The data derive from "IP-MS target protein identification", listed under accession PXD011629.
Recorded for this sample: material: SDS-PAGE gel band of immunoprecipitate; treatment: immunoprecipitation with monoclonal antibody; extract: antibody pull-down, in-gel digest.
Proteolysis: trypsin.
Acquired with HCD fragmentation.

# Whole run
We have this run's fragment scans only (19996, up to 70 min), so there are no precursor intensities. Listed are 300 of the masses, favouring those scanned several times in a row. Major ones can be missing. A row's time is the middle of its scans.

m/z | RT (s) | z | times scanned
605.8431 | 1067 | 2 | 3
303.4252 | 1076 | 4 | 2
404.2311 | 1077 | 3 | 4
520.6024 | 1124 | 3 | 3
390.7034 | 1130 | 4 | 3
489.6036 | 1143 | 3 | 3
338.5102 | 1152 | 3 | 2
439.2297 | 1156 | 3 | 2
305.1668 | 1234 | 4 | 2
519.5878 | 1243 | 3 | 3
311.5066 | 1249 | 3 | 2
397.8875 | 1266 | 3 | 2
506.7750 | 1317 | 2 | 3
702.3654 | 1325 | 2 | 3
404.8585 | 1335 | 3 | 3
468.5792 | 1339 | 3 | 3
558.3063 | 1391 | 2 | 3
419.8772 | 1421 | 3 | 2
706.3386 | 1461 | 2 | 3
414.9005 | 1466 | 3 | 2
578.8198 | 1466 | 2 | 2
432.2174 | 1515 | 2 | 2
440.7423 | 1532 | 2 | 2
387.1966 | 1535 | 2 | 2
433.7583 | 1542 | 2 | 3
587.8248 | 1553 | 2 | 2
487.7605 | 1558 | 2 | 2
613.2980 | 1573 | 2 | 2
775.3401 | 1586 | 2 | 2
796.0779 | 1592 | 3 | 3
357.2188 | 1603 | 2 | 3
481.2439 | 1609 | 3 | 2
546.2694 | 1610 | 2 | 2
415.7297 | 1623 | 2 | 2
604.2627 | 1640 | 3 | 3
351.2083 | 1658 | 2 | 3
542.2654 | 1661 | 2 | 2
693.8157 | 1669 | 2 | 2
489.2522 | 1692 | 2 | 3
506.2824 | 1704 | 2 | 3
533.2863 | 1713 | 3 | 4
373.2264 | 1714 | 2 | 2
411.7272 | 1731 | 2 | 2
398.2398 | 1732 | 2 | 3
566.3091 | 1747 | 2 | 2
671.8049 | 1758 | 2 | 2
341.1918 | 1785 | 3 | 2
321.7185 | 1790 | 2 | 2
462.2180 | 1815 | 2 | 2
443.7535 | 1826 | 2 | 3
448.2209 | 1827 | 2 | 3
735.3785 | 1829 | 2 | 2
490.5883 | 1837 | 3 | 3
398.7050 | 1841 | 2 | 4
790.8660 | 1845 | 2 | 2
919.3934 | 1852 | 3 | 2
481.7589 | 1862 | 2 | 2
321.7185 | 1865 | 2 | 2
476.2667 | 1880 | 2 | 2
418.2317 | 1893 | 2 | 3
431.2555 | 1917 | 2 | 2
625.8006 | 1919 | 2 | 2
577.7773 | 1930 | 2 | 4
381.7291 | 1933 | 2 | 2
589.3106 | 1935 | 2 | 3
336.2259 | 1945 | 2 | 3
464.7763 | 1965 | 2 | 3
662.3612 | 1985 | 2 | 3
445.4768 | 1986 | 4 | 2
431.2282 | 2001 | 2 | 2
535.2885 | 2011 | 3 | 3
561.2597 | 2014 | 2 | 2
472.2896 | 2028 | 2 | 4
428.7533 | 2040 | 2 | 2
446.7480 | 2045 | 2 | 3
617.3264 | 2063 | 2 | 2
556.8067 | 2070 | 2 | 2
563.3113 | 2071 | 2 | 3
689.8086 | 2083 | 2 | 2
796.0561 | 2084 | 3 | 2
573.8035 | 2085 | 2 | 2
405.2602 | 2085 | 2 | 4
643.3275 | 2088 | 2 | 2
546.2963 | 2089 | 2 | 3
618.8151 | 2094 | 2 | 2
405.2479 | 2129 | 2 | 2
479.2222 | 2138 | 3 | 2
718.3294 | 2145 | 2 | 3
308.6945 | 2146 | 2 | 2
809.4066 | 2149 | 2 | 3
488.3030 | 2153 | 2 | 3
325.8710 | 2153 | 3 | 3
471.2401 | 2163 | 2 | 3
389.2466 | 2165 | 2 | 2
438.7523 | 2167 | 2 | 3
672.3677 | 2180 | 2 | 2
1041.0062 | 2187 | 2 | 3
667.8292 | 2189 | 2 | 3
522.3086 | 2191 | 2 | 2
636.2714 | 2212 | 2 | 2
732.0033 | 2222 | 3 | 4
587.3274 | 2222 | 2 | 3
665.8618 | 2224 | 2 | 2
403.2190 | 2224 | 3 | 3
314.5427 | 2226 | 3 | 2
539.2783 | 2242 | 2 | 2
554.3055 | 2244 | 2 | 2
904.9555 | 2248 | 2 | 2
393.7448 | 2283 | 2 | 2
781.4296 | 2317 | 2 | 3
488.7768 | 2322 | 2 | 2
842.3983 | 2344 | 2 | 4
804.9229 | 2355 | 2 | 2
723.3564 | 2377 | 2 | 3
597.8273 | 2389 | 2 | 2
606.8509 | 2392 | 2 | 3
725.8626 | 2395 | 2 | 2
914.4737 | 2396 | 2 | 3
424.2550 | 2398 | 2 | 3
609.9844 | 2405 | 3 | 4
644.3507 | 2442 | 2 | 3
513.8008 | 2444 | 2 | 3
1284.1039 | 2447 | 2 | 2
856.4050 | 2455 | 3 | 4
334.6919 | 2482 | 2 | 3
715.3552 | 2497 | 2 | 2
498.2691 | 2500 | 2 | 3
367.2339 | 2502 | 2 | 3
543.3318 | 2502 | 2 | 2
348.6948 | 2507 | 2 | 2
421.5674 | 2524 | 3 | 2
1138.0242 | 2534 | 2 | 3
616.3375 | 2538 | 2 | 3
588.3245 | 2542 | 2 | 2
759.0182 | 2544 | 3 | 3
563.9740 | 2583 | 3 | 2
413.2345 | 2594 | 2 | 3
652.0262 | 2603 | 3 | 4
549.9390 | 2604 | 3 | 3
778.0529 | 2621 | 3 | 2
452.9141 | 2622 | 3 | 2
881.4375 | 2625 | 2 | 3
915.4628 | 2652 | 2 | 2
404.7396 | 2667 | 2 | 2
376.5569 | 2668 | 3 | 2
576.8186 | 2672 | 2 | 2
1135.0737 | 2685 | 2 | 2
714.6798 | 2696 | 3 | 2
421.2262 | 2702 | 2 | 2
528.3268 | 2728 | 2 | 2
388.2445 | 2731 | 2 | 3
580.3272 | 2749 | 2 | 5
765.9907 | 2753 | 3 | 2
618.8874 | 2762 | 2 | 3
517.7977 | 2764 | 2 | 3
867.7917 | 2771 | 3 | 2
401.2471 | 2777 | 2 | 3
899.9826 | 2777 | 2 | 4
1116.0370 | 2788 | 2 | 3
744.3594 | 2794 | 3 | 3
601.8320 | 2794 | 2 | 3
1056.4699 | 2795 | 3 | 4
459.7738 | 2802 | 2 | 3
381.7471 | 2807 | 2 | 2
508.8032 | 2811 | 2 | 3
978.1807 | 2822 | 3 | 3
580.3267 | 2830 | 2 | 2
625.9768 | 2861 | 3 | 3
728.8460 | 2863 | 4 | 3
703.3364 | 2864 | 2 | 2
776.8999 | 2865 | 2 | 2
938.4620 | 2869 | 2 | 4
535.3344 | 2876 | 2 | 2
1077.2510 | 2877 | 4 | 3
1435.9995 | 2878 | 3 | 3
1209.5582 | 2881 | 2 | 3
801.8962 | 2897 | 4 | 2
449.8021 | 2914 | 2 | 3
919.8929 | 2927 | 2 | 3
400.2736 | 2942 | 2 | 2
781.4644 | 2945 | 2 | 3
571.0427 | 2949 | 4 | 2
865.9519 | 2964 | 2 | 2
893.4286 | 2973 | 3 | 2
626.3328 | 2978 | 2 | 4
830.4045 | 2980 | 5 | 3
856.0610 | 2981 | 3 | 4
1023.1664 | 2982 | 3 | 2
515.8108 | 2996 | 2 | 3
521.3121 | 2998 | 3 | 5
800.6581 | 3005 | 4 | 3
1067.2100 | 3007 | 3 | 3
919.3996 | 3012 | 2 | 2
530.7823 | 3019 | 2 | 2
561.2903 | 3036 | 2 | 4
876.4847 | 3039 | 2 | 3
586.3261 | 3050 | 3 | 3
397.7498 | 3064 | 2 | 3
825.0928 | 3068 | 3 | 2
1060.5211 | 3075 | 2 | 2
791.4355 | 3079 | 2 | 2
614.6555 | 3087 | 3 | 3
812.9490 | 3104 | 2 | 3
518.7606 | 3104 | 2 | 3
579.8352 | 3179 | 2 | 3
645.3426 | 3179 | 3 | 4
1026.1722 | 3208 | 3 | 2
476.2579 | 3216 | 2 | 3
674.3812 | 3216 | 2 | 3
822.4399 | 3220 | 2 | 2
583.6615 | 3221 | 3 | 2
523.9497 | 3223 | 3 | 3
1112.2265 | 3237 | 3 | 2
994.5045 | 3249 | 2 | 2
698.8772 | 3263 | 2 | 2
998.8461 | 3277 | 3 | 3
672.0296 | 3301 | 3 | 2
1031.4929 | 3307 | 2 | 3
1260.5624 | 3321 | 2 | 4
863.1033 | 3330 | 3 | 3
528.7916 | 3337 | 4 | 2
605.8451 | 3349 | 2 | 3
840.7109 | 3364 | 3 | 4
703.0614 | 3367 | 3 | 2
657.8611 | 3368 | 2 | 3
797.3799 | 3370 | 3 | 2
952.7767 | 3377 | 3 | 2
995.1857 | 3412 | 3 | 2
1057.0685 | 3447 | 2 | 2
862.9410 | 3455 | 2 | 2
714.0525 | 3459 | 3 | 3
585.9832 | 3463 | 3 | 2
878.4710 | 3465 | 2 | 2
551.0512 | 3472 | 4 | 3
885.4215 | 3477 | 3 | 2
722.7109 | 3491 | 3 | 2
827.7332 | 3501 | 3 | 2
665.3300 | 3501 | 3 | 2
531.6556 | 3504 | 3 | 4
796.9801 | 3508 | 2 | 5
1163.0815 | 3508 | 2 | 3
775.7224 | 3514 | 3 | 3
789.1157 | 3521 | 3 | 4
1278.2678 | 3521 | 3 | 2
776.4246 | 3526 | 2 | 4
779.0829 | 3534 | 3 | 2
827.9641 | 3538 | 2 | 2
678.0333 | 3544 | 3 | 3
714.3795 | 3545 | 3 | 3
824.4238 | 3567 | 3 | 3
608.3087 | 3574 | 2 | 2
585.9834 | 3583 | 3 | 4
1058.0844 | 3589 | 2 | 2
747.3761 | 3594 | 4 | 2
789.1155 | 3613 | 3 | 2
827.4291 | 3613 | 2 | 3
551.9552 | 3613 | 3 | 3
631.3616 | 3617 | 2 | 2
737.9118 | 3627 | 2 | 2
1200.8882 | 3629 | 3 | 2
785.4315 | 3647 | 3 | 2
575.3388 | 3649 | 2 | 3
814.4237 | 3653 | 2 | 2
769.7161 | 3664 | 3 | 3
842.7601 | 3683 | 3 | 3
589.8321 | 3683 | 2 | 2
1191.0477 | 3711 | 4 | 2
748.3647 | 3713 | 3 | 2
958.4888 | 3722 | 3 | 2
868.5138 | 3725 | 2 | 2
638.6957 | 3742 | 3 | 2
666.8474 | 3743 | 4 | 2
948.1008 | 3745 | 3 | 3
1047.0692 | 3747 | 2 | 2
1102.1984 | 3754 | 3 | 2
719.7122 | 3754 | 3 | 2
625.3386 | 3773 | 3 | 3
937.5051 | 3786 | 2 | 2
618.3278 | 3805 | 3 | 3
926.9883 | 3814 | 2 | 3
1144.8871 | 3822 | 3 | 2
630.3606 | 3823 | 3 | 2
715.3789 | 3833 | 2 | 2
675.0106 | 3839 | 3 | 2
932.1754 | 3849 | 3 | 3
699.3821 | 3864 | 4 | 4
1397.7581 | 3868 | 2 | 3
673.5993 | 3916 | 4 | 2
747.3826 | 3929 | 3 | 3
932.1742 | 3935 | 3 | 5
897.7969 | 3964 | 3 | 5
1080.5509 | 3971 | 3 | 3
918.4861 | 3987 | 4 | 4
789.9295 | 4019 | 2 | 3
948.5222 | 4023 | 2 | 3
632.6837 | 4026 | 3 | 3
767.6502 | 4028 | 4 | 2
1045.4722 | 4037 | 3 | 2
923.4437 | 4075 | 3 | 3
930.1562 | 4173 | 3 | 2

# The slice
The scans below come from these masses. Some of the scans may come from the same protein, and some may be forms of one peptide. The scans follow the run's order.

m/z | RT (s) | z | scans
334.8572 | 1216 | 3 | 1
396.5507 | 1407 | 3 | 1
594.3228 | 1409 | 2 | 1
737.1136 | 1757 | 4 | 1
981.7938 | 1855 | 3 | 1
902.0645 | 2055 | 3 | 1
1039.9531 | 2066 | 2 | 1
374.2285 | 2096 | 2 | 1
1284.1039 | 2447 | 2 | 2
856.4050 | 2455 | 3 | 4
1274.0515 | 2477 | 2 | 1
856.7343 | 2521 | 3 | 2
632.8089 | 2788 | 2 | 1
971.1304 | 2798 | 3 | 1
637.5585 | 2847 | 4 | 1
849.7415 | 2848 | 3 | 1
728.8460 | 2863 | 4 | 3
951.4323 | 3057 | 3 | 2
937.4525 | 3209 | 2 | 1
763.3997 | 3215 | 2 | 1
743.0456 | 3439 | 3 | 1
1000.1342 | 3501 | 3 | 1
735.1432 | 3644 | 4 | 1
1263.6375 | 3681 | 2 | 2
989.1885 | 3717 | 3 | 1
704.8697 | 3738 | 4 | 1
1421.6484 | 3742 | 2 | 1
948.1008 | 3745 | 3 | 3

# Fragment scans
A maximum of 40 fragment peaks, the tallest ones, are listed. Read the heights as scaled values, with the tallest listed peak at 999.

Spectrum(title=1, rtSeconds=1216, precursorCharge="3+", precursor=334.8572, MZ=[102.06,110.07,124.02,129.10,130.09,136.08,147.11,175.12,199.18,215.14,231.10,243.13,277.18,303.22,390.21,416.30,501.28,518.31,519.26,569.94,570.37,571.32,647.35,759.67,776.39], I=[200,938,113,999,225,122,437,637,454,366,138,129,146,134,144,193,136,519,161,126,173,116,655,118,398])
Proposed sequence: LIEESQRK - 99%
Source protein: Pinin (PNN, Q9H307, Homo sapiens)
Ion assignments: y1-18 (129.10), y5 (647.35), y4 (518.31), a2 (199.18), y1 (147.11), y6 (776.39), y1-17 (130.09), E immonium (102.06), y4-17 (501.28), y2 (303.22)

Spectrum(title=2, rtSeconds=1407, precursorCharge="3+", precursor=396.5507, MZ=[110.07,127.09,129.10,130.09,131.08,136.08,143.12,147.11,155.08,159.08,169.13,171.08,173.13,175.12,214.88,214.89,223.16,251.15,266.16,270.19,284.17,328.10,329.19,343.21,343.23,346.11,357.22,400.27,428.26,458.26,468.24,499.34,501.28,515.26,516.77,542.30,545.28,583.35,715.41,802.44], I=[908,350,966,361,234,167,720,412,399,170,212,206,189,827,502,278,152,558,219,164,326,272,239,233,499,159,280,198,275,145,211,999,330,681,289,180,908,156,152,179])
Proposed sequence: RISANSTDPVK - 99%
Source protein: Low affinity immunoglobulin gamma Fc region receptor II-a (FCGR2A, P12318, Homo sapiens) (or a close relative)
Ion assignments: y1-18 (129.10), y3 (343.23), y1 (147.11), y1-17 (130.09), b2-17(2+) (127.09), b3 (357.22), b4 (428.26), a4 (400.27), b5 (542.30), b2 (270.19), y4 (458.26)

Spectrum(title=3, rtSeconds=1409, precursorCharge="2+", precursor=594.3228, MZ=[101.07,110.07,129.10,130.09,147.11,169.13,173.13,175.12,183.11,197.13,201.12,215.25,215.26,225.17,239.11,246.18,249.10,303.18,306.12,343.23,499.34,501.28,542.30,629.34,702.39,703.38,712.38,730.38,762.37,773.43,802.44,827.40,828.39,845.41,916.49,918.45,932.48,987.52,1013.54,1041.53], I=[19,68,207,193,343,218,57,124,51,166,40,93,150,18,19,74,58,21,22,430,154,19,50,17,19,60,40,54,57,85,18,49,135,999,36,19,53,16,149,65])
Same neutral mass as scan 2, in a different charge state and at about the same time. Shared peaks include scan 2's b5, y1 and y3.
Proposed sequence: RISANSTDPVK - 99%
Source protein: Low affinity immunoglobulin gamma Fc region receptor II-a (FCGR2A, P12318, Homo sapiens) (or a close relative)
Ion assignments: b8 (845.41), y3 (343.23), y1 (147.11), internal PV-28 (169.13), y1-18 (129.10), y1-17 (130.09), internal PV (197.13), a10 (1013.54), b8-17 (828.39), y2 (246.18), b10 (1041.53), internal IS-28 (173.13), b7 (730.38), internal IS-18 (183.11), b5 (542.30), b8-18 (827.40), internal IS (201.12), b7-18 (712.38), y9 (918.45), a7 (702.39), b6 (629.34)

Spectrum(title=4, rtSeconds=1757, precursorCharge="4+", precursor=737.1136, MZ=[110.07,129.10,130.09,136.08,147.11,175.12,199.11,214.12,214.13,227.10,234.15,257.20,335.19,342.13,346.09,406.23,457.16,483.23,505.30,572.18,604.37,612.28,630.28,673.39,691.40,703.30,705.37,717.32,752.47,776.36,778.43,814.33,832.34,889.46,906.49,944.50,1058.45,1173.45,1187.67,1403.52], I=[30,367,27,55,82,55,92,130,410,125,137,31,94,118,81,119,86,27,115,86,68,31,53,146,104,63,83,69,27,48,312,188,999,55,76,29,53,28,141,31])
Proposed sequence: ESRQESDPEDDDVKKPALQSSVVATSK - 99%
Source protein: Pinin (PNN, Q9H307, Homo sapiens)
Ion assignments: b7 (832.34), y1-18 (129.10), y8 (778.43), b7-18 (814.33), y7-18 (673.39), y12 (1187.67), y2 (234.15), internal PE (227.10), y4 (406.23), internal DPE (342.13), y5 (505.30), y7 (691.40), y3 (335.19), internal PE-28 (199.11), internal DPED (457.16), internal PEDDD (572.18), y20(3+) (705.37), y1 (147.11), internal DDD (346.09), y9 (906.49), b6 (717.32), y6 (604.37), y9-17 (889.46), b9 (1058.45), b5 (630.28), b12 (1403.52), b5-18 (612.28), internal KK (257.20), y18(2+) (944.50), y1-17 (130.09), b4-18 (483.23)

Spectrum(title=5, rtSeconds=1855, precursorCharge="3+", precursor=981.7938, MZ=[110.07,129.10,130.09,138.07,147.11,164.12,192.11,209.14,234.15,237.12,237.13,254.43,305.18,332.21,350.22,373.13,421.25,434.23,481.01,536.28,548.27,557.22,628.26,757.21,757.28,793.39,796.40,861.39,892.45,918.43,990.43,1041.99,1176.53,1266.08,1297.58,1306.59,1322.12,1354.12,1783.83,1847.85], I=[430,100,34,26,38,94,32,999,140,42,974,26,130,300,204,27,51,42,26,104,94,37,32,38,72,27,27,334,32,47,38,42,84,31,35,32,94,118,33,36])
Proposed sequence: HVIADQEVM[Oxidation]ETNRVESVEPSENEASK - 99%
Source protein: Pinin (PNN, Q9H307, Homo sapiens)
Ion assignments: a2 (209.14), b2 (237.13), H immonium (110.07), y8 (861.39), b3-18 (332.21), b3 (350.22), y2 (234.15), y3 (305.18), y24(2+) (1354.12), b5 (536.28), y1-18 (129.10), y24-64(2+) (1322.12), y5 (548.27), y11 (1176.53), b4 (421.25), y4 (434.23), b18(2+) (1041.99), y1 (147.11), y9 (990.43), internal PSENE (557.22), y23(2+) (1297.58), y1-17 (130.09), b8 (892.45), internal PSENEA (628.26), b7 (793.39), internal DQE (373.13)

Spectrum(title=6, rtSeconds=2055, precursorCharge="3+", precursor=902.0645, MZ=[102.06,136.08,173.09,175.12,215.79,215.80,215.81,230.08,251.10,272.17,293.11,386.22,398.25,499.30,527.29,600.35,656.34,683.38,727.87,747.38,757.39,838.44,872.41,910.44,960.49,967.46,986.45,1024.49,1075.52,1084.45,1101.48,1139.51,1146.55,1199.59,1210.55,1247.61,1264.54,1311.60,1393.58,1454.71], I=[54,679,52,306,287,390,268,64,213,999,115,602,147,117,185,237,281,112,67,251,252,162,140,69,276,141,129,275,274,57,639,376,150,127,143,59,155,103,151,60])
Proposed sequence: RQLEETN[Deamidated]NDYETADGGYM[Oxidation]TLNPR - 95%
Source protein: Low affinity immunoglobulin gamma Fc region receptor II-a (FCGR2A, P12318, Homo sapiens)
Ion assignments: y2 (272.17), Y immonium (136.08), b9 (1101.48), y3 (386.22), y10 (1139.51), y1 (175.12), b5 (656.34), y9-64 (960.49), y9 (1024.49), y10-64 (1075.52), b6 (757.39), y6 (747.38), y5 (600.35), b4 (527.29), b10 (1264.54), b11 (1393.58), y11-64 (1146.55), b3 (398.25), y11 (1210.55), y8 (967.46), b7 (872.41), b8 (986.45), y4 (499.30), internal YE (293.11), y6-64 (683.38), y12 (1311.60), y7 (910.44), internal N[Deamidated]N (230.08), y12-64 (1247.61), b9-17 (1084.45), E immonium (102.06), internal TA (173.09)

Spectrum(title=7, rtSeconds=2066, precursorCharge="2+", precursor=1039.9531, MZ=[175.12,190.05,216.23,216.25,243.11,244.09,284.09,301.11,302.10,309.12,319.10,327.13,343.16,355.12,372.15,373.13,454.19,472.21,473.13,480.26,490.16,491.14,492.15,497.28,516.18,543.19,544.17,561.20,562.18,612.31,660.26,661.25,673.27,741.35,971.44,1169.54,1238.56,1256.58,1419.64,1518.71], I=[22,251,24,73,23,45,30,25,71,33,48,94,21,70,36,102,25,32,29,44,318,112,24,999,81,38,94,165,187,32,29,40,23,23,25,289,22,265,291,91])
Proposed sequence: [Acetyl]-M[Oxidation]ENGAVYSPTTEEDPGPAR - 99%
Source protein: CKLF-like MARVEL transmembrane domain-containing protein 6 (CMTM6, Q9NX76, Homo sapiens)
Ion assignments: y5 (497.28), b4 (490.16), y13 (1419.64), y11 (1169.54), y12 (1256.58), b1 (190.05), b5 (561.20), b5-17 (544.17), y14 (1518.71), b2 (319.10), internal EN (244.09), y5-17 (480.26), b5-18 (543.19), internal ENGA (372.15), y6 (612.31), b4-17 (473.13), b6 (660.26), internal ENG (301.11), y9 (971.44), internal PTTEED (673.27), y7 (741.35), internal NGA (243.11), y1 (175.12), y12-18 (1238.56)

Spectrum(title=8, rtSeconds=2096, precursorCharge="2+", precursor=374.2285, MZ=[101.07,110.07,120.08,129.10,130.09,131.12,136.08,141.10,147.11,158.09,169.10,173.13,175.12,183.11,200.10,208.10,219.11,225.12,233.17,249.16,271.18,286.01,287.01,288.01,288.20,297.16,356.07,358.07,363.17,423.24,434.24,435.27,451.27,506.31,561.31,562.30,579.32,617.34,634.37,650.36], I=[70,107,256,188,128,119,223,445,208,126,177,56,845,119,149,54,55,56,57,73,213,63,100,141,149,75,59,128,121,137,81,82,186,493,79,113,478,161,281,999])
Proposed sequence: LGAALFR - 75%
Source protein: PIF/Ping-Pong transposase family protein (ZEAMMB73_Zm00001d026435, K7U7B3, Zea mays), if the peptide is right
Ion assignments: y1 (175.12), y4 (506.31), y6 (634.37), F immonium (120.08), y6-17 (617.34), internal GAA (200.10), y1-17 (158.09), y3 (435.27)

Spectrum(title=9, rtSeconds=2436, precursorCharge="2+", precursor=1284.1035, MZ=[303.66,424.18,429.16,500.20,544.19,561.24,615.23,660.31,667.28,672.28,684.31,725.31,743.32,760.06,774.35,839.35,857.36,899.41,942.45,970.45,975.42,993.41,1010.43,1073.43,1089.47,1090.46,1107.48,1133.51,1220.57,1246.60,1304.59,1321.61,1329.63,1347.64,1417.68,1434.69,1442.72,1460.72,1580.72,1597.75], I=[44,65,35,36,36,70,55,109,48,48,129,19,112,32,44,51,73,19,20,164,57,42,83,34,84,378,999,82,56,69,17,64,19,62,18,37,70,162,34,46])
Proposed sequence: APTDDDKNIYLTLPPNDHVNSNN - 99%
Source protein: Low affinity immunoglobulin gamma Fc region receptor II-a (FCGR2A, P12318, Homo sapiens) (or a close relative)
Ion assignments: y10 (1107.48), y10-17 (1090.46), b9 (970.45), b13 (1460.72), y6 (684.31), b7 (743.32), internal PPNDHV (660.31), y10-18 (1089.47), y9 (1010.43), b10 (1133.51), b8 (857.36), internal PPNDH (561.24), b13-18 (1442.72), b11 (1246.60), internal PPND (424.18), y12 (1321.61), b12 (1347.64), y11 (1220.57), b6 (615.23), b8-18 (839.35), internal PTDDDK (672.28), y6-17 (667.28), y14 (1597.75), y13 (1434.69), b5 (500.20), internal PTDDD (544.19), internal PTDD (429.16), y14-17 (1580.72), b17(2+) (942.45), b7-18 (725.31), b12-18 (1329.63), y13-17 (1417.68), y12-17 (1304.59)

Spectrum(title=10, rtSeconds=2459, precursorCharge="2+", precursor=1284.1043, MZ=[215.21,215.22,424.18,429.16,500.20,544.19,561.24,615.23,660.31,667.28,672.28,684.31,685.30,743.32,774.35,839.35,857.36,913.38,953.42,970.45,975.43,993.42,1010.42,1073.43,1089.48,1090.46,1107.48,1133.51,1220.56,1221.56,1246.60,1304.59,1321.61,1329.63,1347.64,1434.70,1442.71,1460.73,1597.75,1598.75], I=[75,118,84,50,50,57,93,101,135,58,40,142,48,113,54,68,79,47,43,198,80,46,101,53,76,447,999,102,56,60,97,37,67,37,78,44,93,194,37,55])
Same precursor as scan 9 and at about the same time. Recurring here: scan 9's b13, y6, y9, y10, y11, y12, y13 and y14.
Proposed sequence: APTDDDKNIYLTLPPNDHVNSNN - 99%
Source protein: Low affinity immunoglobulin gamma Fc region receptor II-a (FCGR2A, P12318, Homo sapiens) (or a close relative)
Ion assignments: y10 (1107.48), y10-17 (1090.46), b9 (970.45), b13 (1460.73), y6 (684.31), internal PPNDHV (660.31), b7 (743.32), b10 (1133.51), y9 (1010.42), b6 (615.23), b11 (1246.60), internal PPNDH (561.24), b13-18 (1442.71), internal PPND (424.18), b8 (857.36), b12 (1347.64), y10-18 (1089.48), b8-18 (839.35), y12 (1321.61), y11+i (1221.56), y6-17 (667.28), internal PTDDD (544.19), y11 (1220.56), y14+i (1598.75), b5 (500.20), internal PTDD (429.16), y8 (913.38), y13 (1434.70), b9-17 (953.42), internal PTDDDK (672.28), b12-18 (1329.63), y14 (1597.75), y12-17 (1304.59)

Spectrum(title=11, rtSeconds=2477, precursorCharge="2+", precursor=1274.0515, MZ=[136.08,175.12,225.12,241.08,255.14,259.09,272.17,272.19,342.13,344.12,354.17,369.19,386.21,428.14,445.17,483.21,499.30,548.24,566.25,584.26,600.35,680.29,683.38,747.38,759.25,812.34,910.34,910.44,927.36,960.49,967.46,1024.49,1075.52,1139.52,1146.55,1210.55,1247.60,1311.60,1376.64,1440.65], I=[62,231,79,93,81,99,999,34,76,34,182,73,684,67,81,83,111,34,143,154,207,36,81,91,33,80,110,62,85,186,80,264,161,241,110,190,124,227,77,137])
Against scan 6, this peptide measures about 157.08 Da lighter. The peaks in common include scan 6's y5, y6, y7, y8, y9, y10, y11 and y12.
Proposed sequence: QLEETNNDYETADGGYM[Oxidation]TLNPR - 99%
Source protein: Low affinity immunoglobulin gamma Fc region receptor II-a (FCGR2A, P12318, Homo sapiens)
Ion assignments: y2 (272.17), y3 (386.21), y9 (1024.49), y10 (1139.52), y1 (175.12), y12 (1311.60), y5 (600.35), y11 (1210.55), y9-64 (960.49), b3-17 (354.17), y10-64 (1075.52), b5-17 (584.26), y13 (1440.65), y12-64 (1247.60), y4 (499.30), y11-64 (1146.55), internal EE (259.09), internal EE-18 (241.08), y6 (747.38), b8-17 (927.36), b4-17 (483.21), internal TNND (445.17), y6-64 (683.38), y2-17 (255.14), b7-17 (812.34), y8 (967.46), b2-17 (225.12), y13-64 (1376.64), y3-17 (369.19), y7 (910.44), Y immonium (136.08), internal NND (344.12)

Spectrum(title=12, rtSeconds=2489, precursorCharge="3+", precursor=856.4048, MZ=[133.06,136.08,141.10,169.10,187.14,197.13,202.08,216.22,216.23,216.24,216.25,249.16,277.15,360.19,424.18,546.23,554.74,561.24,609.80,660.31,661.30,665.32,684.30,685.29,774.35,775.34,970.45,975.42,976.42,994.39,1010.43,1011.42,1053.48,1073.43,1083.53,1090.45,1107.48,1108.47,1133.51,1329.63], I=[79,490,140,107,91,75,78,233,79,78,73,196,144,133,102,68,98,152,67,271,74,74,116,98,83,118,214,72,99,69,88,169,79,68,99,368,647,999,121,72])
The same neutral mass as scan 9, at another charge. Shared peaks include scan 9's b9, b10, y6, y9 and y10.
Proposed sequence: APTDDDKNIYLTLPPNDHVNSNN - 90%
Source protein: Low affinity immunoglobulin gamma Fc region receptor II-a (FCGR2A, P12318, Homo sapiens) (or a close relative)
Ion assignments: y10 (1107.48), Y immonium (136.08), y10-17 (1090.45), internal PPNDHV (660.31), b9 (970.45), internal IY-28 (249.16), internal PPNDH (561.24), internal IY (277.15), a2 (141.10), b10 (1133.51), y6 (684.30), b2 (169.10), internal PPND (424.18), y9 (1010.43), y1 (133.06), internal NS (202.08), b12-18(2+) (665.32), y12(2+) (661.30), b12-18 (1329.63)

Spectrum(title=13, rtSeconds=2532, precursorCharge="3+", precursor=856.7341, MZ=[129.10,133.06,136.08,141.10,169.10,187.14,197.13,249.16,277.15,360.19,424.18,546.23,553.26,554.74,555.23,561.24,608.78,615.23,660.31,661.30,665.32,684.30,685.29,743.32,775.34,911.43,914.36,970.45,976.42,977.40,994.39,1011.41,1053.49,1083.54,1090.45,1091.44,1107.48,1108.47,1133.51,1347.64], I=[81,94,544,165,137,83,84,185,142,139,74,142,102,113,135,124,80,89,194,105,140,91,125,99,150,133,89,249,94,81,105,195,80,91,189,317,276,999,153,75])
Proposed sequence: APTDDDKNIYLTLPPNDHVNSN[Deamidated]N - 45% / APTDDDKNIYLTLPPNDHVN[Deamidated]SNN - 30% / APTDDDKNIYLTLPPN[Deamidated]DHVNSNN - 15%
The site of the modification is ambiguous.
Source protein: Low affinity immunoglobulin gamma Fc region receptor II-a (FCGR2A, P12318, Homo sapiens) (or a close relative)
Ion assignments (first sequence): y10 (1108.47), Y immonium (136.08), y10-17 (1091.44), b9 (970.45), y9 (1011.41), internal PPNDHV (660.31), y10-18 (1090.45), internal IY-28 (249.16), a2 (141.10), b10 (1133.51), y10-17(2+) (546.23), internal IY (277.15), b12-18(2+) (665.32), b2 (169.10), y10(2+)+i (555.23), y6 (685.29), internal PPNDH (561.24), y10(2+) (554.74), y9-17 (994.39), b7 (743.32), y1 (133.06), b6 (615.23), y8 (914.36), b12 (1347.64), internal PPND (424.18)

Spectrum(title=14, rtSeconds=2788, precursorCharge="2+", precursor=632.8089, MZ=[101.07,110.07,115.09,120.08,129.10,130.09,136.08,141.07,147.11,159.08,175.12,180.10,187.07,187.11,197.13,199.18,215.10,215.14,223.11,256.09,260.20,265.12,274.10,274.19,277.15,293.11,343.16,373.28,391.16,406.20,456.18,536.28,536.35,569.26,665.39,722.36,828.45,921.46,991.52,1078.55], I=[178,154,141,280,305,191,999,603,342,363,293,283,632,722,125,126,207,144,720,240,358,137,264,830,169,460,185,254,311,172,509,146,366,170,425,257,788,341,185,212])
Proposed sequence: ADSYYEYLLK - 99%
Source protein: Endoplasmic reticulum mannosyl-oligosaccharide 1,2-alpha-mannosidase (MAN1B1, Q9UKM7, Homo sapiens)
Ion assignments: Y immonium (136.08), y6 (828.45), b2 (187.07), internal YYE (456.18), internal YE (293.11), y5 (665.39), y4 (536.35), a2 (159.08), y2 (260.20), y1 (147.11), y1-18 (129.10), b3 (274.10), y3 (373.28), b3-18 (256.09), y8 (1078.55), y1-17 (130.09), y7 (991.52), internal EYL (406.20), internal YEYL (569.26), internal YL (277.15), internal YE-28 (265.12)

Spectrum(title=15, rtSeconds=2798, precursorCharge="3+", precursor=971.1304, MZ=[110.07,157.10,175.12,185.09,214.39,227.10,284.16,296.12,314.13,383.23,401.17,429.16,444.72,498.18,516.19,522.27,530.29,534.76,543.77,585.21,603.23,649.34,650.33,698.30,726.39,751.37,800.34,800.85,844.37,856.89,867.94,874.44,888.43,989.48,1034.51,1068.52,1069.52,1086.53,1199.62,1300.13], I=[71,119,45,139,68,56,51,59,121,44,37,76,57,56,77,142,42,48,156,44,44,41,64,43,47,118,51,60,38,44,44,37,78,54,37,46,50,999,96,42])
Proposed sequence: SPESDSIQWFHNGNLIPTHTQPSYR - 99%
Source protein: Low affinity immunoglobulin gamma Fc region receptor II-a (FCGR2A, P12318, Homo sapiens) (or a close relative)
Ion assignments: y9 (1086.53), y9(2+) (543.77), y4 (522.27), b2 (185.09), b3 (314.13), a2 (157.10), y6 (751.37), y10 (1199.62), y7 (888.43), b5 (516.19), internal PESD (429.16), H immonium (110.07), y5 (650.33), b14(2+)+i (800.85), b3-18 (296.12), y7(2+) (444.72), b5-18 (498.18), internal PE (227.10), y8 (989.48), b14(2+) (800.34), y9-18+i (1069.52), y9-18(2+) (534.76), y9-18 (1068.52), y1 (175.12), b15(2+) (856.89), y15(2+) (867.94), b6 (603.23), b6-18 (585.21), b7-18 (698.30), b8 (844.37), b4 (401.17), y17(2+) (1034.51)

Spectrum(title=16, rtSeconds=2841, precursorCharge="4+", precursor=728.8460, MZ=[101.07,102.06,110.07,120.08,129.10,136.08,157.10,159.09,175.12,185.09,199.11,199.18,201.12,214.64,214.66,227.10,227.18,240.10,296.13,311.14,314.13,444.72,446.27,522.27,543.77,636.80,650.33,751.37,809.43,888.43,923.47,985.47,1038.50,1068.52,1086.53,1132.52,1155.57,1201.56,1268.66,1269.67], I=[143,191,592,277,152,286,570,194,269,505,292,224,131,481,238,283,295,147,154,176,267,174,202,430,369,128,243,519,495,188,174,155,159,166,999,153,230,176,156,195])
Compared with scan 15, this peptide measures about 0.99 Da heavier. Shared peaks include that scan's y1, y4, y5, y6, y7, y7(2+), y9 and y9(2+).
Proposed sequence: SPESDSIQWFHN[Deamidated]GNLIPTHTQPSYR - 70% / SPESDSIQWFHNGN[Deamidated]LIPTHTQPSYR - 15%
The site of the modification is ambiguous.
Source protein: Low affinity immunoglobulin gamma Fc region receptor II-a (FCGR2A, P12318, Homo sapiens) (or a close relative)
Ion assignments (first sequence): y9 (1086.53), H immonium (110.07), a2 (157.10), y6 (751.37), b2 (185.09), y4 (522.27), y9(2+) (543.77), internal LI (227.18), internal PT (199.11), Y immonium (136.08), internal PE (227.10), F immonium (120.08), y1 (175.12), b3 (314.13), y5 (650.33), y19(2+) (1155.57), internal LI-28 (199.18), W immonium (159.09), E immonium (102.06), y7 (888.43), y7(2+) (444.72), y9-18 (1068.52), b3-18 (296.13), Q immonium (101.07), internal SI (201.12)

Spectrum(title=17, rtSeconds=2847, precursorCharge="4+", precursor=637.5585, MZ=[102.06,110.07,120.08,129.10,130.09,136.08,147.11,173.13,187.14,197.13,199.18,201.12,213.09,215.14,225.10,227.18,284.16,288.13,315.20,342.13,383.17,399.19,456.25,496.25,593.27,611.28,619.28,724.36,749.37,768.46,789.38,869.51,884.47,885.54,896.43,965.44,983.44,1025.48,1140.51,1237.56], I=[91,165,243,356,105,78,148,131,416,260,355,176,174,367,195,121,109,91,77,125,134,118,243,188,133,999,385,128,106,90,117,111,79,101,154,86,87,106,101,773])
Proposed sequence: HSTGIDIGDSLTIPDEFTEDEKK - 99%
Source protein: Mitochondrial adenyl nucleotide antiporter SLC25A24 (SLC25A24, Q6NUK1, Homo sapiens)
Ion assignments: b6 (611.28), y10 (1237.56), internal LT-28 (187.14), y10(2+) (619.28), internal LT (215.14), y1-18 (129.10), internal LT-18 (197.13), F immonium (120.08), b2 (225.10), b5 (496.25), internal SL (201.12), internal PD (213.09), H immonium (110.07), y1 (147.11), b4 (383.17), b6-18 (593.27), internal SL-28 (173.13), b7 (724.36), internal PDE (342.13), y6 (749.37), y8 (1025.48), y1-17 (130.09), y9 (1140.51), E immonium (102.06), b10 (983.44), b10-18 (965.44)

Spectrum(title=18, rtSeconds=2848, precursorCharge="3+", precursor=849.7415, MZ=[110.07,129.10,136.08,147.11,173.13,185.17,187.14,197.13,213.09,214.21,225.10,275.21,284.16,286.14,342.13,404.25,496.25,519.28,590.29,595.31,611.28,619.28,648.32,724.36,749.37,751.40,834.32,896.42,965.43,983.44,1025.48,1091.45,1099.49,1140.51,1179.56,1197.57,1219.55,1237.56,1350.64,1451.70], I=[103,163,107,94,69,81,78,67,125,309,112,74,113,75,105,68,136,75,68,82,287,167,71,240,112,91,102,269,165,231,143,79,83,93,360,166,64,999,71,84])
Same neutral mass as scan 17, at another charge and at about the same time. The peaks in common include scan 17's b7, b10, y1, y6, y8, y9, y10 and y10(2+).
Proposed sequence: HSTGIDIGDSLTIPDEFTEDEKK - 99%
Source protein: Mitochondrial adenyl nucleotide antiporter SLC25A24 (SLC25A24, Q6NUK1, Homo sapiens)
Ion assignments: y10 (1237.56), b12-18 (1179.56), b6 (611.28), b9 (896.42), b7 (724.36), b10 (983.44), y10(2+) (619.28), b12 (1197.57), b10-18 (965.43), y1-18 (129.10), y8 (1025.48), b5 (496.25), internal PD (213.09), y6 (749.37), b2 (225.10), internal PDE (342.13), H immonium (110.07), y1 (147.11), y9 (1140.51), y12 (1451.70), internal GID (286.14), y4 (519.28), y2 (275.21), y5 (648.32), y11 (1350.64), y3 (404.25), b12-18(2+) (590.29), y10-18 (1219.55)

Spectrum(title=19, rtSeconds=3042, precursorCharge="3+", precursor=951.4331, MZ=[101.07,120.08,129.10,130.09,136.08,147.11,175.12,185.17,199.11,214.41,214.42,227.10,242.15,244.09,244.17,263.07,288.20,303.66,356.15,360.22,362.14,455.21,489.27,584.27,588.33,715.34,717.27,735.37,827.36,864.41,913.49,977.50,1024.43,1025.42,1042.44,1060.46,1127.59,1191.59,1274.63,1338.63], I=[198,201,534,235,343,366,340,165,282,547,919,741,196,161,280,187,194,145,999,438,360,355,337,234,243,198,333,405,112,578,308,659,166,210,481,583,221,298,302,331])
Proposed sequence: ESEKQQDSQPEEVM[Oxidation]DVLEM[Oxidation]VENVK - 90%
Source protein: Pinin (PNN, Q9H307, Homo sapiens)
Ion assignments: internal PEE (356.15), y8 (977.50), b9 (1060.46), y7 (864.41), y1-18 (129.10), b9-18 (1042.44), y3 (360.22), y6 (735.37), y1 (147.11), internal VM[Oxidation]D (362.14), internal PEEV (455.21), y4 (489.27), internal PEEVM[Oxidation]D (717.27), y11 (1338.63), y8-64 (913.49), y11-64 (1274.63), y10 (1191.59), y5 (588.33), y1-17 (130.09), b5-18 (584.27), y10-64 (1127.59), Q immonium (101.07), b7-18 (827.36)

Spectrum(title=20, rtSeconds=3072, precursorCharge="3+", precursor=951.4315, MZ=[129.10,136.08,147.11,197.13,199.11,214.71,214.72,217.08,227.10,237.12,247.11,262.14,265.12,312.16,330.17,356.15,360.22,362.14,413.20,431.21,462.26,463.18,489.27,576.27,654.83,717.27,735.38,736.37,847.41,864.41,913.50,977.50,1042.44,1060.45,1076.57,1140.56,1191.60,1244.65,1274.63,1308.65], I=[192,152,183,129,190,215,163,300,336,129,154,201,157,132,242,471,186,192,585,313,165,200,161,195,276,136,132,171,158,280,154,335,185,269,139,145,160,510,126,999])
Same precursor as scan 19 and at about the same time. Recurring here: scan 19's b9, y1, y3, y4, y6, y7, y8 and y10.
Proposed sequence: ESEKQQDSQPEEVM[Oxidation]DVLEM[Oxidation]VENVK - 90%
Source protein: Pinin (PNN, Q9H307, Homo sapiens)
Ion assignments: internal PEE (356.15), y8 (977.50), b2 (217.08), y7 (864.41), b9 (1060.45), internal VM[Oxidation]D (362.14), y1-18 (129.10), y3 (360.22), b9-18 (1042.44), y1 (147.11), y4 (489.27), y10 (1191.60), y8-64 (913.50), y9 (1076.57), internal PEEVM[Oxidation]D (717.27), y6 (735.38), y11-64 (1274.63)

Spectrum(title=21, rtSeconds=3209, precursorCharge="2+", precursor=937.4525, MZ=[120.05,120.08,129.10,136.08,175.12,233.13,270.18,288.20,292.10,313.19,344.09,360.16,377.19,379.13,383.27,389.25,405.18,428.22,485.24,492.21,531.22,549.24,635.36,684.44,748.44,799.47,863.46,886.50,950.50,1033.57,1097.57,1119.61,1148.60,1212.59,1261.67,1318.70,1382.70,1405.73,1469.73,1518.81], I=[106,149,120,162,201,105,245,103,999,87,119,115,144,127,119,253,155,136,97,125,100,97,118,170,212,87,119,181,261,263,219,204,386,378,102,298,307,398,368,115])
Proposed sequence: SGM[Oxidation]ISGLDFSDIM[Oxidation]VTIR - 99%
Source protein: Electrogenic aspartate/glutamate antiporter SLC25A12, mitochondrial (SLC25A12, O75746, Homo sapiens)
Ion assignments: b3 (292.10), y13-64 (1405.73), y10-64 (1148.60), y10 (1212.59), y13 (1469.73), y12 (1382.70), y12-64 (1318.70), y9-64 (1033.57), y8 (950.50), y3 (389.25), y9 (1097.57), y6 (748.44), y1 (175.12), y8-64 (886.50), y6-64 (684.44), b4 (405.18), F immonium (120.08), a4 (377.19), b5-64 (428.22), b5 (492.21), y7 (863.46), y5 (635.36), y14-64 (1518.81), y2 (288.20), y11-64 (1261.67), b6-18 (531.22), b6-64 (485.24), b6 (549.24), y7-64 (799.47)

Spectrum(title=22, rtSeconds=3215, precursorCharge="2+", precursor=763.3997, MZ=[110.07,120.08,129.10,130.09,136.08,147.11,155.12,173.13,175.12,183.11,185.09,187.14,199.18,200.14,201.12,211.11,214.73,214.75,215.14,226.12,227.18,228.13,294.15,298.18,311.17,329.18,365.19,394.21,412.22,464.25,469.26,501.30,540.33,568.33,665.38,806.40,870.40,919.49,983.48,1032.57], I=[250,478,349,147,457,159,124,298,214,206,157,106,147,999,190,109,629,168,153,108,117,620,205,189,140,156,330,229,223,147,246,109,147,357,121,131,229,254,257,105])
Proposed sequence: NLTTILNEYVAM[Oxidation]K - 99%
Source protein: Protein NPAT (NPAT, Q14207, Homo sapiens)
Ion assignments: a2 (200.14), b2 (228.13), Y immonium (136.08), y1-18 (129.10), y3 (365.19), y8 (983.48), y8-64 (919.49), y7 (870.40), b4-18 (412.22), y2 (294.15), y1 (147.11), b3 (329.18), internal LT (215.14), y1-17 (130.09), internal IL-28 (199.18), y4 (464.25), b3-18 (311.17), y7-64 (806.40), internal IL (227.18), b2-17 (211.11), internal LT-28 (187.14), y9-64 (1032.57)

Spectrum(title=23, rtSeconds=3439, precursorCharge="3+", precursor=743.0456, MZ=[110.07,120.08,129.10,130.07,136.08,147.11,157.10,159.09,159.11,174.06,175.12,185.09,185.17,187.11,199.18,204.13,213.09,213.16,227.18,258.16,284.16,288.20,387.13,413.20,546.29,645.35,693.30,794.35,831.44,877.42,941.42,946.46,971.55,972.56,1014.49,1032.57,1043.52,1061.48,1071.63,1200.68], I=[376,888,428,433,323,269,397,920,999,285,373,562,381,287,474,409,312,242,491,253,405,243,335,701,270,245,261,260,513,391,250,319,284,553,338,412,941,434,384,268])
Proposed sequence: no reliable match

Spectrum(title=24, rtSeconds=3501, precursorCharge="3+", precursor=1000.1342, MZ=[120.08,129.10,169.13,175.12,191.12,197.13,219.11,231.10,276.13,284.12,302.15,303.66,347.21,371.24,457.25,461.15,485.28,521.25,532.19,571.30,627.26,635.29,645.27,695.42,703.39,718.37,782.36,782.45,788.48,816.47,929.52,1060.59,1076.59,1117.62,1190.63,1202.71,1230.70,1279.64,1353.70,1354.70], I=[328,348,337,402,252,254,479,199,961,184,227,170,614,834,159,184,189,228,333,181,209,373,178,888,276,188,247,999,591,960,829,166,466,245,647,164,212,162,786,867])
Proposed sequence: RLYVGNIPFGITEESMM[Oxidation]DFFNAQM[Oxidation]R - 45% / RLYVGNIPFGITEESM[Oxidation]MDFFNAQM[Oxidation]R - 45%
The site of the modification is ambiguous.
Source protein: Splicing factor U2AF subunit (u2af2a, Q4KMI5, Danio rerio)
Ion assignments (first sequence): b7 (816.47), a7 (788.48), y1 (175.12), y5 (635.29), F immonium (120.08), b6 (703.39), y6 (782.36), b10 (1117.62), y4 (521.25), internal PFG (302.15), b11 (1230.70), y6-64 (718.37), y5-64 (571.30), b9 (1060.59), a11 (1202.71), y4-64 (457.25)
Another precursor seems to contribute: ATENDIYNFFSPLNPVR/2 at m/z 998.99, with y3 (371.24), y4 (485.28), y6 (695.42), y7 (782.45), y8 (929.52), y9 (1076.59), y10 (1190.63), y11 (1353.70)

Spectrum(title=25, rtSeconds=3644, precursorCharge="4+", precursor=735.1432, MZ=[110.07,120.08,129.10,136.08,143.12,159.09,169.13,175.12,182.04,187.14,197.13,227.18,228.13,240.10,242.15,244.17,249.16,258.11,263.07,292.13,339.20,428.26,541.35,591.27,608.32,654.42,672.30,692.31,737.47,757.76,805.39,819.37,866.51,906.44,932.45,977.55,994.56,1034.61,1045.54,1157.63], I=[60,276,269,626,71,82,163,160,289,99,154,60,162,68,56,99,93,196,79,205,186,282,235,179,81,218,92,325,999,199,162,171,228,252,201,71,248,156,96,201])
Proposed sequence: AVLKLEPPWINVLQEDSVTLTC[Carbamidomethyl]QGAR - 90%
Source protein: Low affinity immunoglobulin gamma Fc region receptor II-a (FCGR2A, P12318, Homo sapiens)
Ion assignments: y6 (692.31), y8 (906.44), b6 (654.42), y5 (591.27), y7 (805.39), y1 (175.12), b9 (1034.61), W immonium (159.09), internal PPWIN (608.32), a2 (143.12)

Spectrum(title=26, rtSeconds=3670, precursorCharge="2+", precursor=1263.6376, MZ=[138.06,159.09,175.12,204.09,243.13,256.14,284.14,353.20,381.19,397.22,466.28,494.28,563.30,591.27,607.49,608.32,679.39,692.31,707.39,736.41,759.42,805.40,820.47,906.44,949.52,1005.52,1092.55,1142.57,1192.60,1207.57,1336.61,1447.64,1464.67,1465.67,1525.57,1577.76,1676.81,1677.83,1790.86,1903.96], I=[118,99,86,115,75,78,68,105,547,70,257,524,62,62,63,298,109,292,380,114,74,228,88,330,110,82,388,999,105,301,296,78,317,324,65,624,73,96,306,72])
Compared with scan 25, this peptide measures about 411.28 Da lighter. Shared peaks include that scan's y1, y5, y6, y7 and y8. Shifted by that mass: that scan's b6 to 243.13 (b2 here).
Proposed sequence: LEPPWINVLQEDSVTLTC[Carbamidomethyl]QGAR - 99%
Source protein: Low affinity immunoglobulin gamma Fc region receptor II-a (FCGR2A, P12318, Homo sapiens)
Ion assignments: y20(2+) (1142.57), y14 (1577.76), internal PPW (381.19), internal PPWI (494.28), y10 (1092.55), internal PPWINV (707.39), y8 (906.44), y13+i (1465.67), y13 (1464.67), y16 (1790.86), y11 (1207.57), internal PPWIN (608.32), y12 (1336.61), y6 (692.31), y7 (805.40), b6 (736.41), b8 (949.52), W immonium (159.09), y1 (175.12), y9 (1005.52), y13-17 (1447.64), internal PW-28 (256.14), b2 (243.13), y15 (1676.81), y17 (1903.96), internal PWI (397.22), internal PW (284.14), y5 (591.27)

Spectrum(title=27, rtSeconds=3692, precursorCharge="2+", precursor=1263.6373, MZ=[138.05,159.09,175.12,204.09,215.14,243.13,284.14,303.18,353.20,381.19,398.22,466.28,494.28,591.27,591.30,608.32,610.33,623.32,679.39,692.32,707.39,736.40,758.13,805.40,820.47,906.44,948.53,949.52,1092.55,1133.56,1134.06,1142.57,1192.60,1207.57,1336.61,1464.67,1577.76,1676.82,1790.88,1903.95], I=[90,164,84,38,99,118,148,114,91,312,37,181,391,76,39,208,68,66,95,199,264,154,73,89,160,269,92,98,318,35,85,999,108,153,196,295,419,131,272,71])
Same precursor as scan 26 and at about the same time. Recurring here: that scan's y11, y12, y13, y14, y15, y16, y17 and y20(2+).
Proposed sequence: LEPPWINVLQEDSVTLTC[Carbamidomethyl]QGAR - 99%
Source protein: Low affinity immunoglobulin gamma Fc region receptor II-a (FCGR2A, P12318, Homo sapiens)
Ion assignments: y20(2+) (1142.57), y14 (1577.76), internal PPWI (494.28), y10 (1092.55), internal PPW (381.19), y13 (1464.67), y16 (1790.88), y8 (906.44), internal PPWINV (707.39), internal PPWIN (608.32), y6 (692.32), y12 (1336.61), W immonium (159.09), b6 (736.40), y11 (1207.57), internal PW (284.14), y15 (1676.82), b2 (243.13), y3 (303.18), a2 (215.14), b8 (949.52), y7 (805.40), y20-17(2+) (1134.06), y1 (175.12), y5 (591.27), y17 (1903.95), internal PWINV (610.33), b5 (623.32), y20-18(2+) (1133.56)

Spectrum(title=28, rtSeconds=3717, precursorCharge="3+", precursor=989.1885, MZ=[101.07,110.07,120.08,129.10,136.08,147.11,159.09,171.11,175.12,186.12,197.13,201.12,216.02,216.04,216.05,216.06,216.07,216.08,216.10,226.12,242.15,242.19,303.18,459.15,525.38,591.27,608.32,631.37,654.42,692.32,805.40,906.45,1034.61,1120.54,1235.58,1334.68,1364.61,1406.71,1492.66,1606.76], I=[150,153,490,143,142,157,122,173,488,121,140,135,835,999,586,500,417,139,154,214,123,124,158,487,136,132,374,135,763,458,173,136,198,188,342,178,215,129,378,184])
Relative to scan 25, this peptide measures about 28.00 Da heavier. Recurring here: that scan's b6, b9, y1, y5, y6, y7 and y8.
Proposed sequence: AVLKLEPPWINVLQEDS[Formyl]VTLTC[Carbamidomethyl]QGAR - 85%
Source protein: Low affinity immunoglobulin gamma Fc region receptor II-a (FCGR2A, P12318, Homo sapiens)
Ion assignments: b6 (654.42), y1 (175.12), y6 (692.32), y13 (1492.66), internal PPWIN (608.32), y11 (1235.58), y12 (1364.61), b9 (1034.61), y10 (1120.54), b2 (171.11), y7 (805.40), y3 (303.18), Q immonium (101.07), b5 (525.38), y8 (906.45), b11(2+) (631.37), y5 (591.27), W immonium (159.09)

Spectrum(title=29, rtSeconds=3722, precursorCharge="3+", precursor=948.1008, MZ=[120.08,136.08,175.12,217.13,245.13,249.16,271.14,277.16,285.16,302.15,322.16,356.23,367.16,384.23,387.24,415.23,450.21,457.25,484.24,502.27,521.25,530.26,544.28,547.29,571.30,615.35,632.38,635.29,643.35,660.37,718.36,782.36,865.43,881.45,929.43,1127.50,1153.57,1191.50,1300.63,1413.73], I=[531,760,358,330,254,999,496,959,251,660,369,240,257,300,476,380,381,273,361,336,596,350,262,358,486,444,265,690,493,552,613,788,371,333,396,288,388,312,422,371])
Proposed sequence: LYVGNIPFGITEESMM[Oxidation]DFFNAQM[Oxidation]R - 85%
Source protein: Splicing factor U2AF subunit (u2af2a, Q4KMI5, Danio rerio)
Ion assignments: a2 (249.16), b2 (277.16), y6 (782.36), Y immonium (136.08), y5 (635.29), internal PFG (302.15), y6-64 (718.36), y4 (521.25), b6 (660.37), F immonium (120.08), internal VGN (271.14), b6-17 (643.35), y5-64 (571.30), y7 (929.43), y3 (450.21), b4-18 (415.23), y7-64 (865.43), y2 (322.16), b5 (547.29), y1 (175.12), b5-17 (530.26), internal PF-28 (217.13), y9 (1191.50), internal VGNI (384.23), y9-64 (1127.50), y4-64 (457.25), a6 (632.38), internal PF (245.13), internal GNI (285.16)
Another precursor seems to contribute: DPTAVIFGEDVAFGGVFR/2 at m/z 948.98, with b5 (484.24), y11 (1153.57), y12 (1300.63), y13 (1413.73)

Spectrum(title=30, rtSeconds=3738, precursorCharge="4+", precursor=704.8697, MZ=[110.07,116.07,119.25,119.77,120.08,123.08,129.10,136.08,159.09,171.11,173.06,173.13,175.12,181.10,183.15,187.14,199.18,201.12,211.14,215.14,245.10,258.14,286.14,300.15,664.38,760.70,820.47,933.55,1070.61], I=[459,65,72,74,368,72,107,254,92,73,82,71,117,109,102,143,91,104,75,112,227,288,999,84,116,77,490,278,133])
Proposed sequence: DGLVPM[Oxidation]FINTHSGLFTHLGVFTLGAR - 90%
Source protein: Endoplasmic reticulum mannosyl-oligosaccharide 1,2-alpha-mannosidase (MAN1B1, Q9UKM7, Homo sapiens)
Ion assignments: b3 (286.14), y8 (820.47), H immonium (110.07), F immonium (120.08), a3 (258.14), y9 (933.55), internal PM[Oxidation] (245.10), internal TL-28 (187.14), y10 (1070.61), y1 (175.12), y6 (664.38), internal TL (215.14), b2 (173.06), internal GL (171.11)

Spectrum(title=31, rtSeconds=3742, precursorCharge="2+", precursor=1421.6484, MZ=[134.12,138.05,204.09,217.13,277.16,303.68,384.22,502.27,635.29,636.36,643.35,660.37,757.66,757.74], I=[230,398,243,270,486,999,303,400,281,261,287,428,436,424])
Proposed sequence: LYVGNIPFGITEESMM[Oxidation]DFFNAQM[Oxidation]R - 30% / LYVGNIPFGITEESM[Oxidation]MDFFNAQM[Oxidation]R - 25%
The site of the modification is ambiguous.
Source protein: Splicing factor U2AF subunit (u2af2a, Q4KMI5, Danio rerio), if the peptide is right
Ion assignments (first sequence): b2 (277.16), b6 (660.37), internal VGNI (384.22), b6-17 (643.35), y5 (635.29)

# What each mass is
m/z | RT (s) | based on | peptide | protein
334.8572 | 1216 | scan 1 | LIEESQRK | PNN
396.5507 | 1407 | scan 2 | RISANSTDPVK | FCGR2A (or a close relative)
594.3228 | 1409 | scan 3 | RISANSTDPVK | FCGR2A (or a close relative)
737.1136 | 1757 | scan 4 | ESRQESDPEDDDVKKPALQSSVVATSK | PNN
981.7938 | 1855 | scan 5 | HVIADQEVM[Oxidation]ETNRVESVEPSENEASK | PNN
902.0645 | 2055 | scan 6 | RQLEETN[Deamidated]NDYETADGGYM[Oxidation]TLNPR | FCGR2A
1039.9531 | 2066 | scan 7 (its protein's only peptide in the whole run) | [Acetyl]-M[Oxidation]ENGAVYSPTTEEDPGPAR | CMTM6 (rests on one peptide)
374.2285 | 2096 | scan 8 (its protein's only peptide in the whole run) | LGAALFR (uncertain) | PIF/Ping-Pong transposase family protein (K7U7B3), if the peptide is right (rests on one peptide)
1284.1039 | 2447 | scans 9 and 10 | APTDDDKNIYLTLPPNDHVNSNN | FCGR2A (or a close relative)
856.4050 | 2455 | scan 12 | APTDDDKNIYLTLPPNDHVNSNN | FCGR2A (or a close relative)
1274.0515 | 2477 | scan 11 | QLEETNNDYETADGGYM[Oxidation]TLNPR | FCGR2A
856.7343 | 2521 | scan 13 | APTDDDKNIYLTLPPNDHVNSN[Deamidated]N (site uncertain) | FCGR2A (or a close relative)
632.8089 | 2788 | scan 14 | ADSYYEYLLK | MAN1B1
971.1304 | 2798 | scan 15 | SPESDSIQWFHNGNLIPTHTQPSYR | FCGR2A (or a close relative)
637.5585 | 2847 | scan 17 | HSTGIDIGDSLTIPDEFTEDEKK | SLC25A24
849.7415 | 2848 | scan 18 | HSTGIDIGDSLTIPDEFTEDEKK | SLC25A24
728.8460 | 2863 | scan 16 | SPESDSIQWFHN[Deamidated]GNLIPTHTQPSYR (site uncertain) | FCGR2A (or a close relative)
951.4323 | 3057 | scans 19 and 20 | ESEKQQDSQPEEVM[Oxidation]DVLEM[Oxidation]VENVK | PNN
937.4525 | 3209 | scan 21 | SGM[Oxidation]ISGLDFSDIM[Oxidation]VTIR | SLC25A12
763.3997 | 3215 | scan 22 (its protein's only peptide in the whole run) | NLTTILNEYVAM[Oxidation]K | NPAT (rests on one peptide)
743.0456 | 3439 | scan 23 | no label | -
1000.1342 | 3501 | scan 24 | RLYVGNIPFGITEESMM[Oxidation]DFFNAQM[Oxidation]R (site uncertain) | u2af2a
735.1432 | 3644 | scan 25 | AVLKLEPPWINVLQEDSVTLTC[Carbamidomethyl]QGAR | FCGR2A
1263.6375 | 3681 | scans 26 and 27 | LEPPWINVLQEDSVTLTC[Carbamidomethyl]QGAR | FCGR2A
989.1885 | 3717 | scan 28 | AVLKLEPPWINVLQEDS[Formyl]VTLTC[Carbamidomethyl]QGAR | FCGR2A
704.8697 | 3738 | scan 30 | DGLVPM[Oxidation]FINTHSGLFTHLGVFTLGAR | MAN1B1
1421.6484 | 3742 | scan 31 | LYVGNIPFGITEESMM[Oxidation]DFFNAQM[Oxidation]R (only a guess) | u2af2a, if the peptide is right
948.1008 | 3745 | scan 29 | LYVGNIPFGITEESMM[Oxidation]DFFNAQM[Oxidation]R | u2af2a

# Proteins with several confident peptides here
- Scans 1, 4, 5, 19 and 20: 4 peptides of Pinin (PNN, Q9H307, Homo sapiens). These scans cover residues 95-121, 255-262 and 374-423 of its 717 residues.
- Scans 2, 3, 6, 9, 10, 11, 12, 13, 15, 16, 25, 26, 27 and 28: 7 peptides of Low affinity immunoglobulin gamma Fc region receptor II-a (FCGR2A, P12318, Homo sapiens). These scans cover residues 41-91, 245-255 and 272-317 of its 317 residues. 3 of the peptides could also come from a close relative.
- Scans 14 and 30: 2 peptides of Endoplasmic reticulum mannosyl-oligosaccharide 1,2-alpha-mannosidase (MAN1B1, Q9UKM7, Homo sapiens). These scans cover residues 436-471 of its 699 residues.
- Scans 24 and 29: 2 peptides of Splicing factor U2AF subunit (u2af2a, Q4KMI5, Danio rerio). These scans cover residues 143-167 of its 465 residues. Scan 31 may belong here too.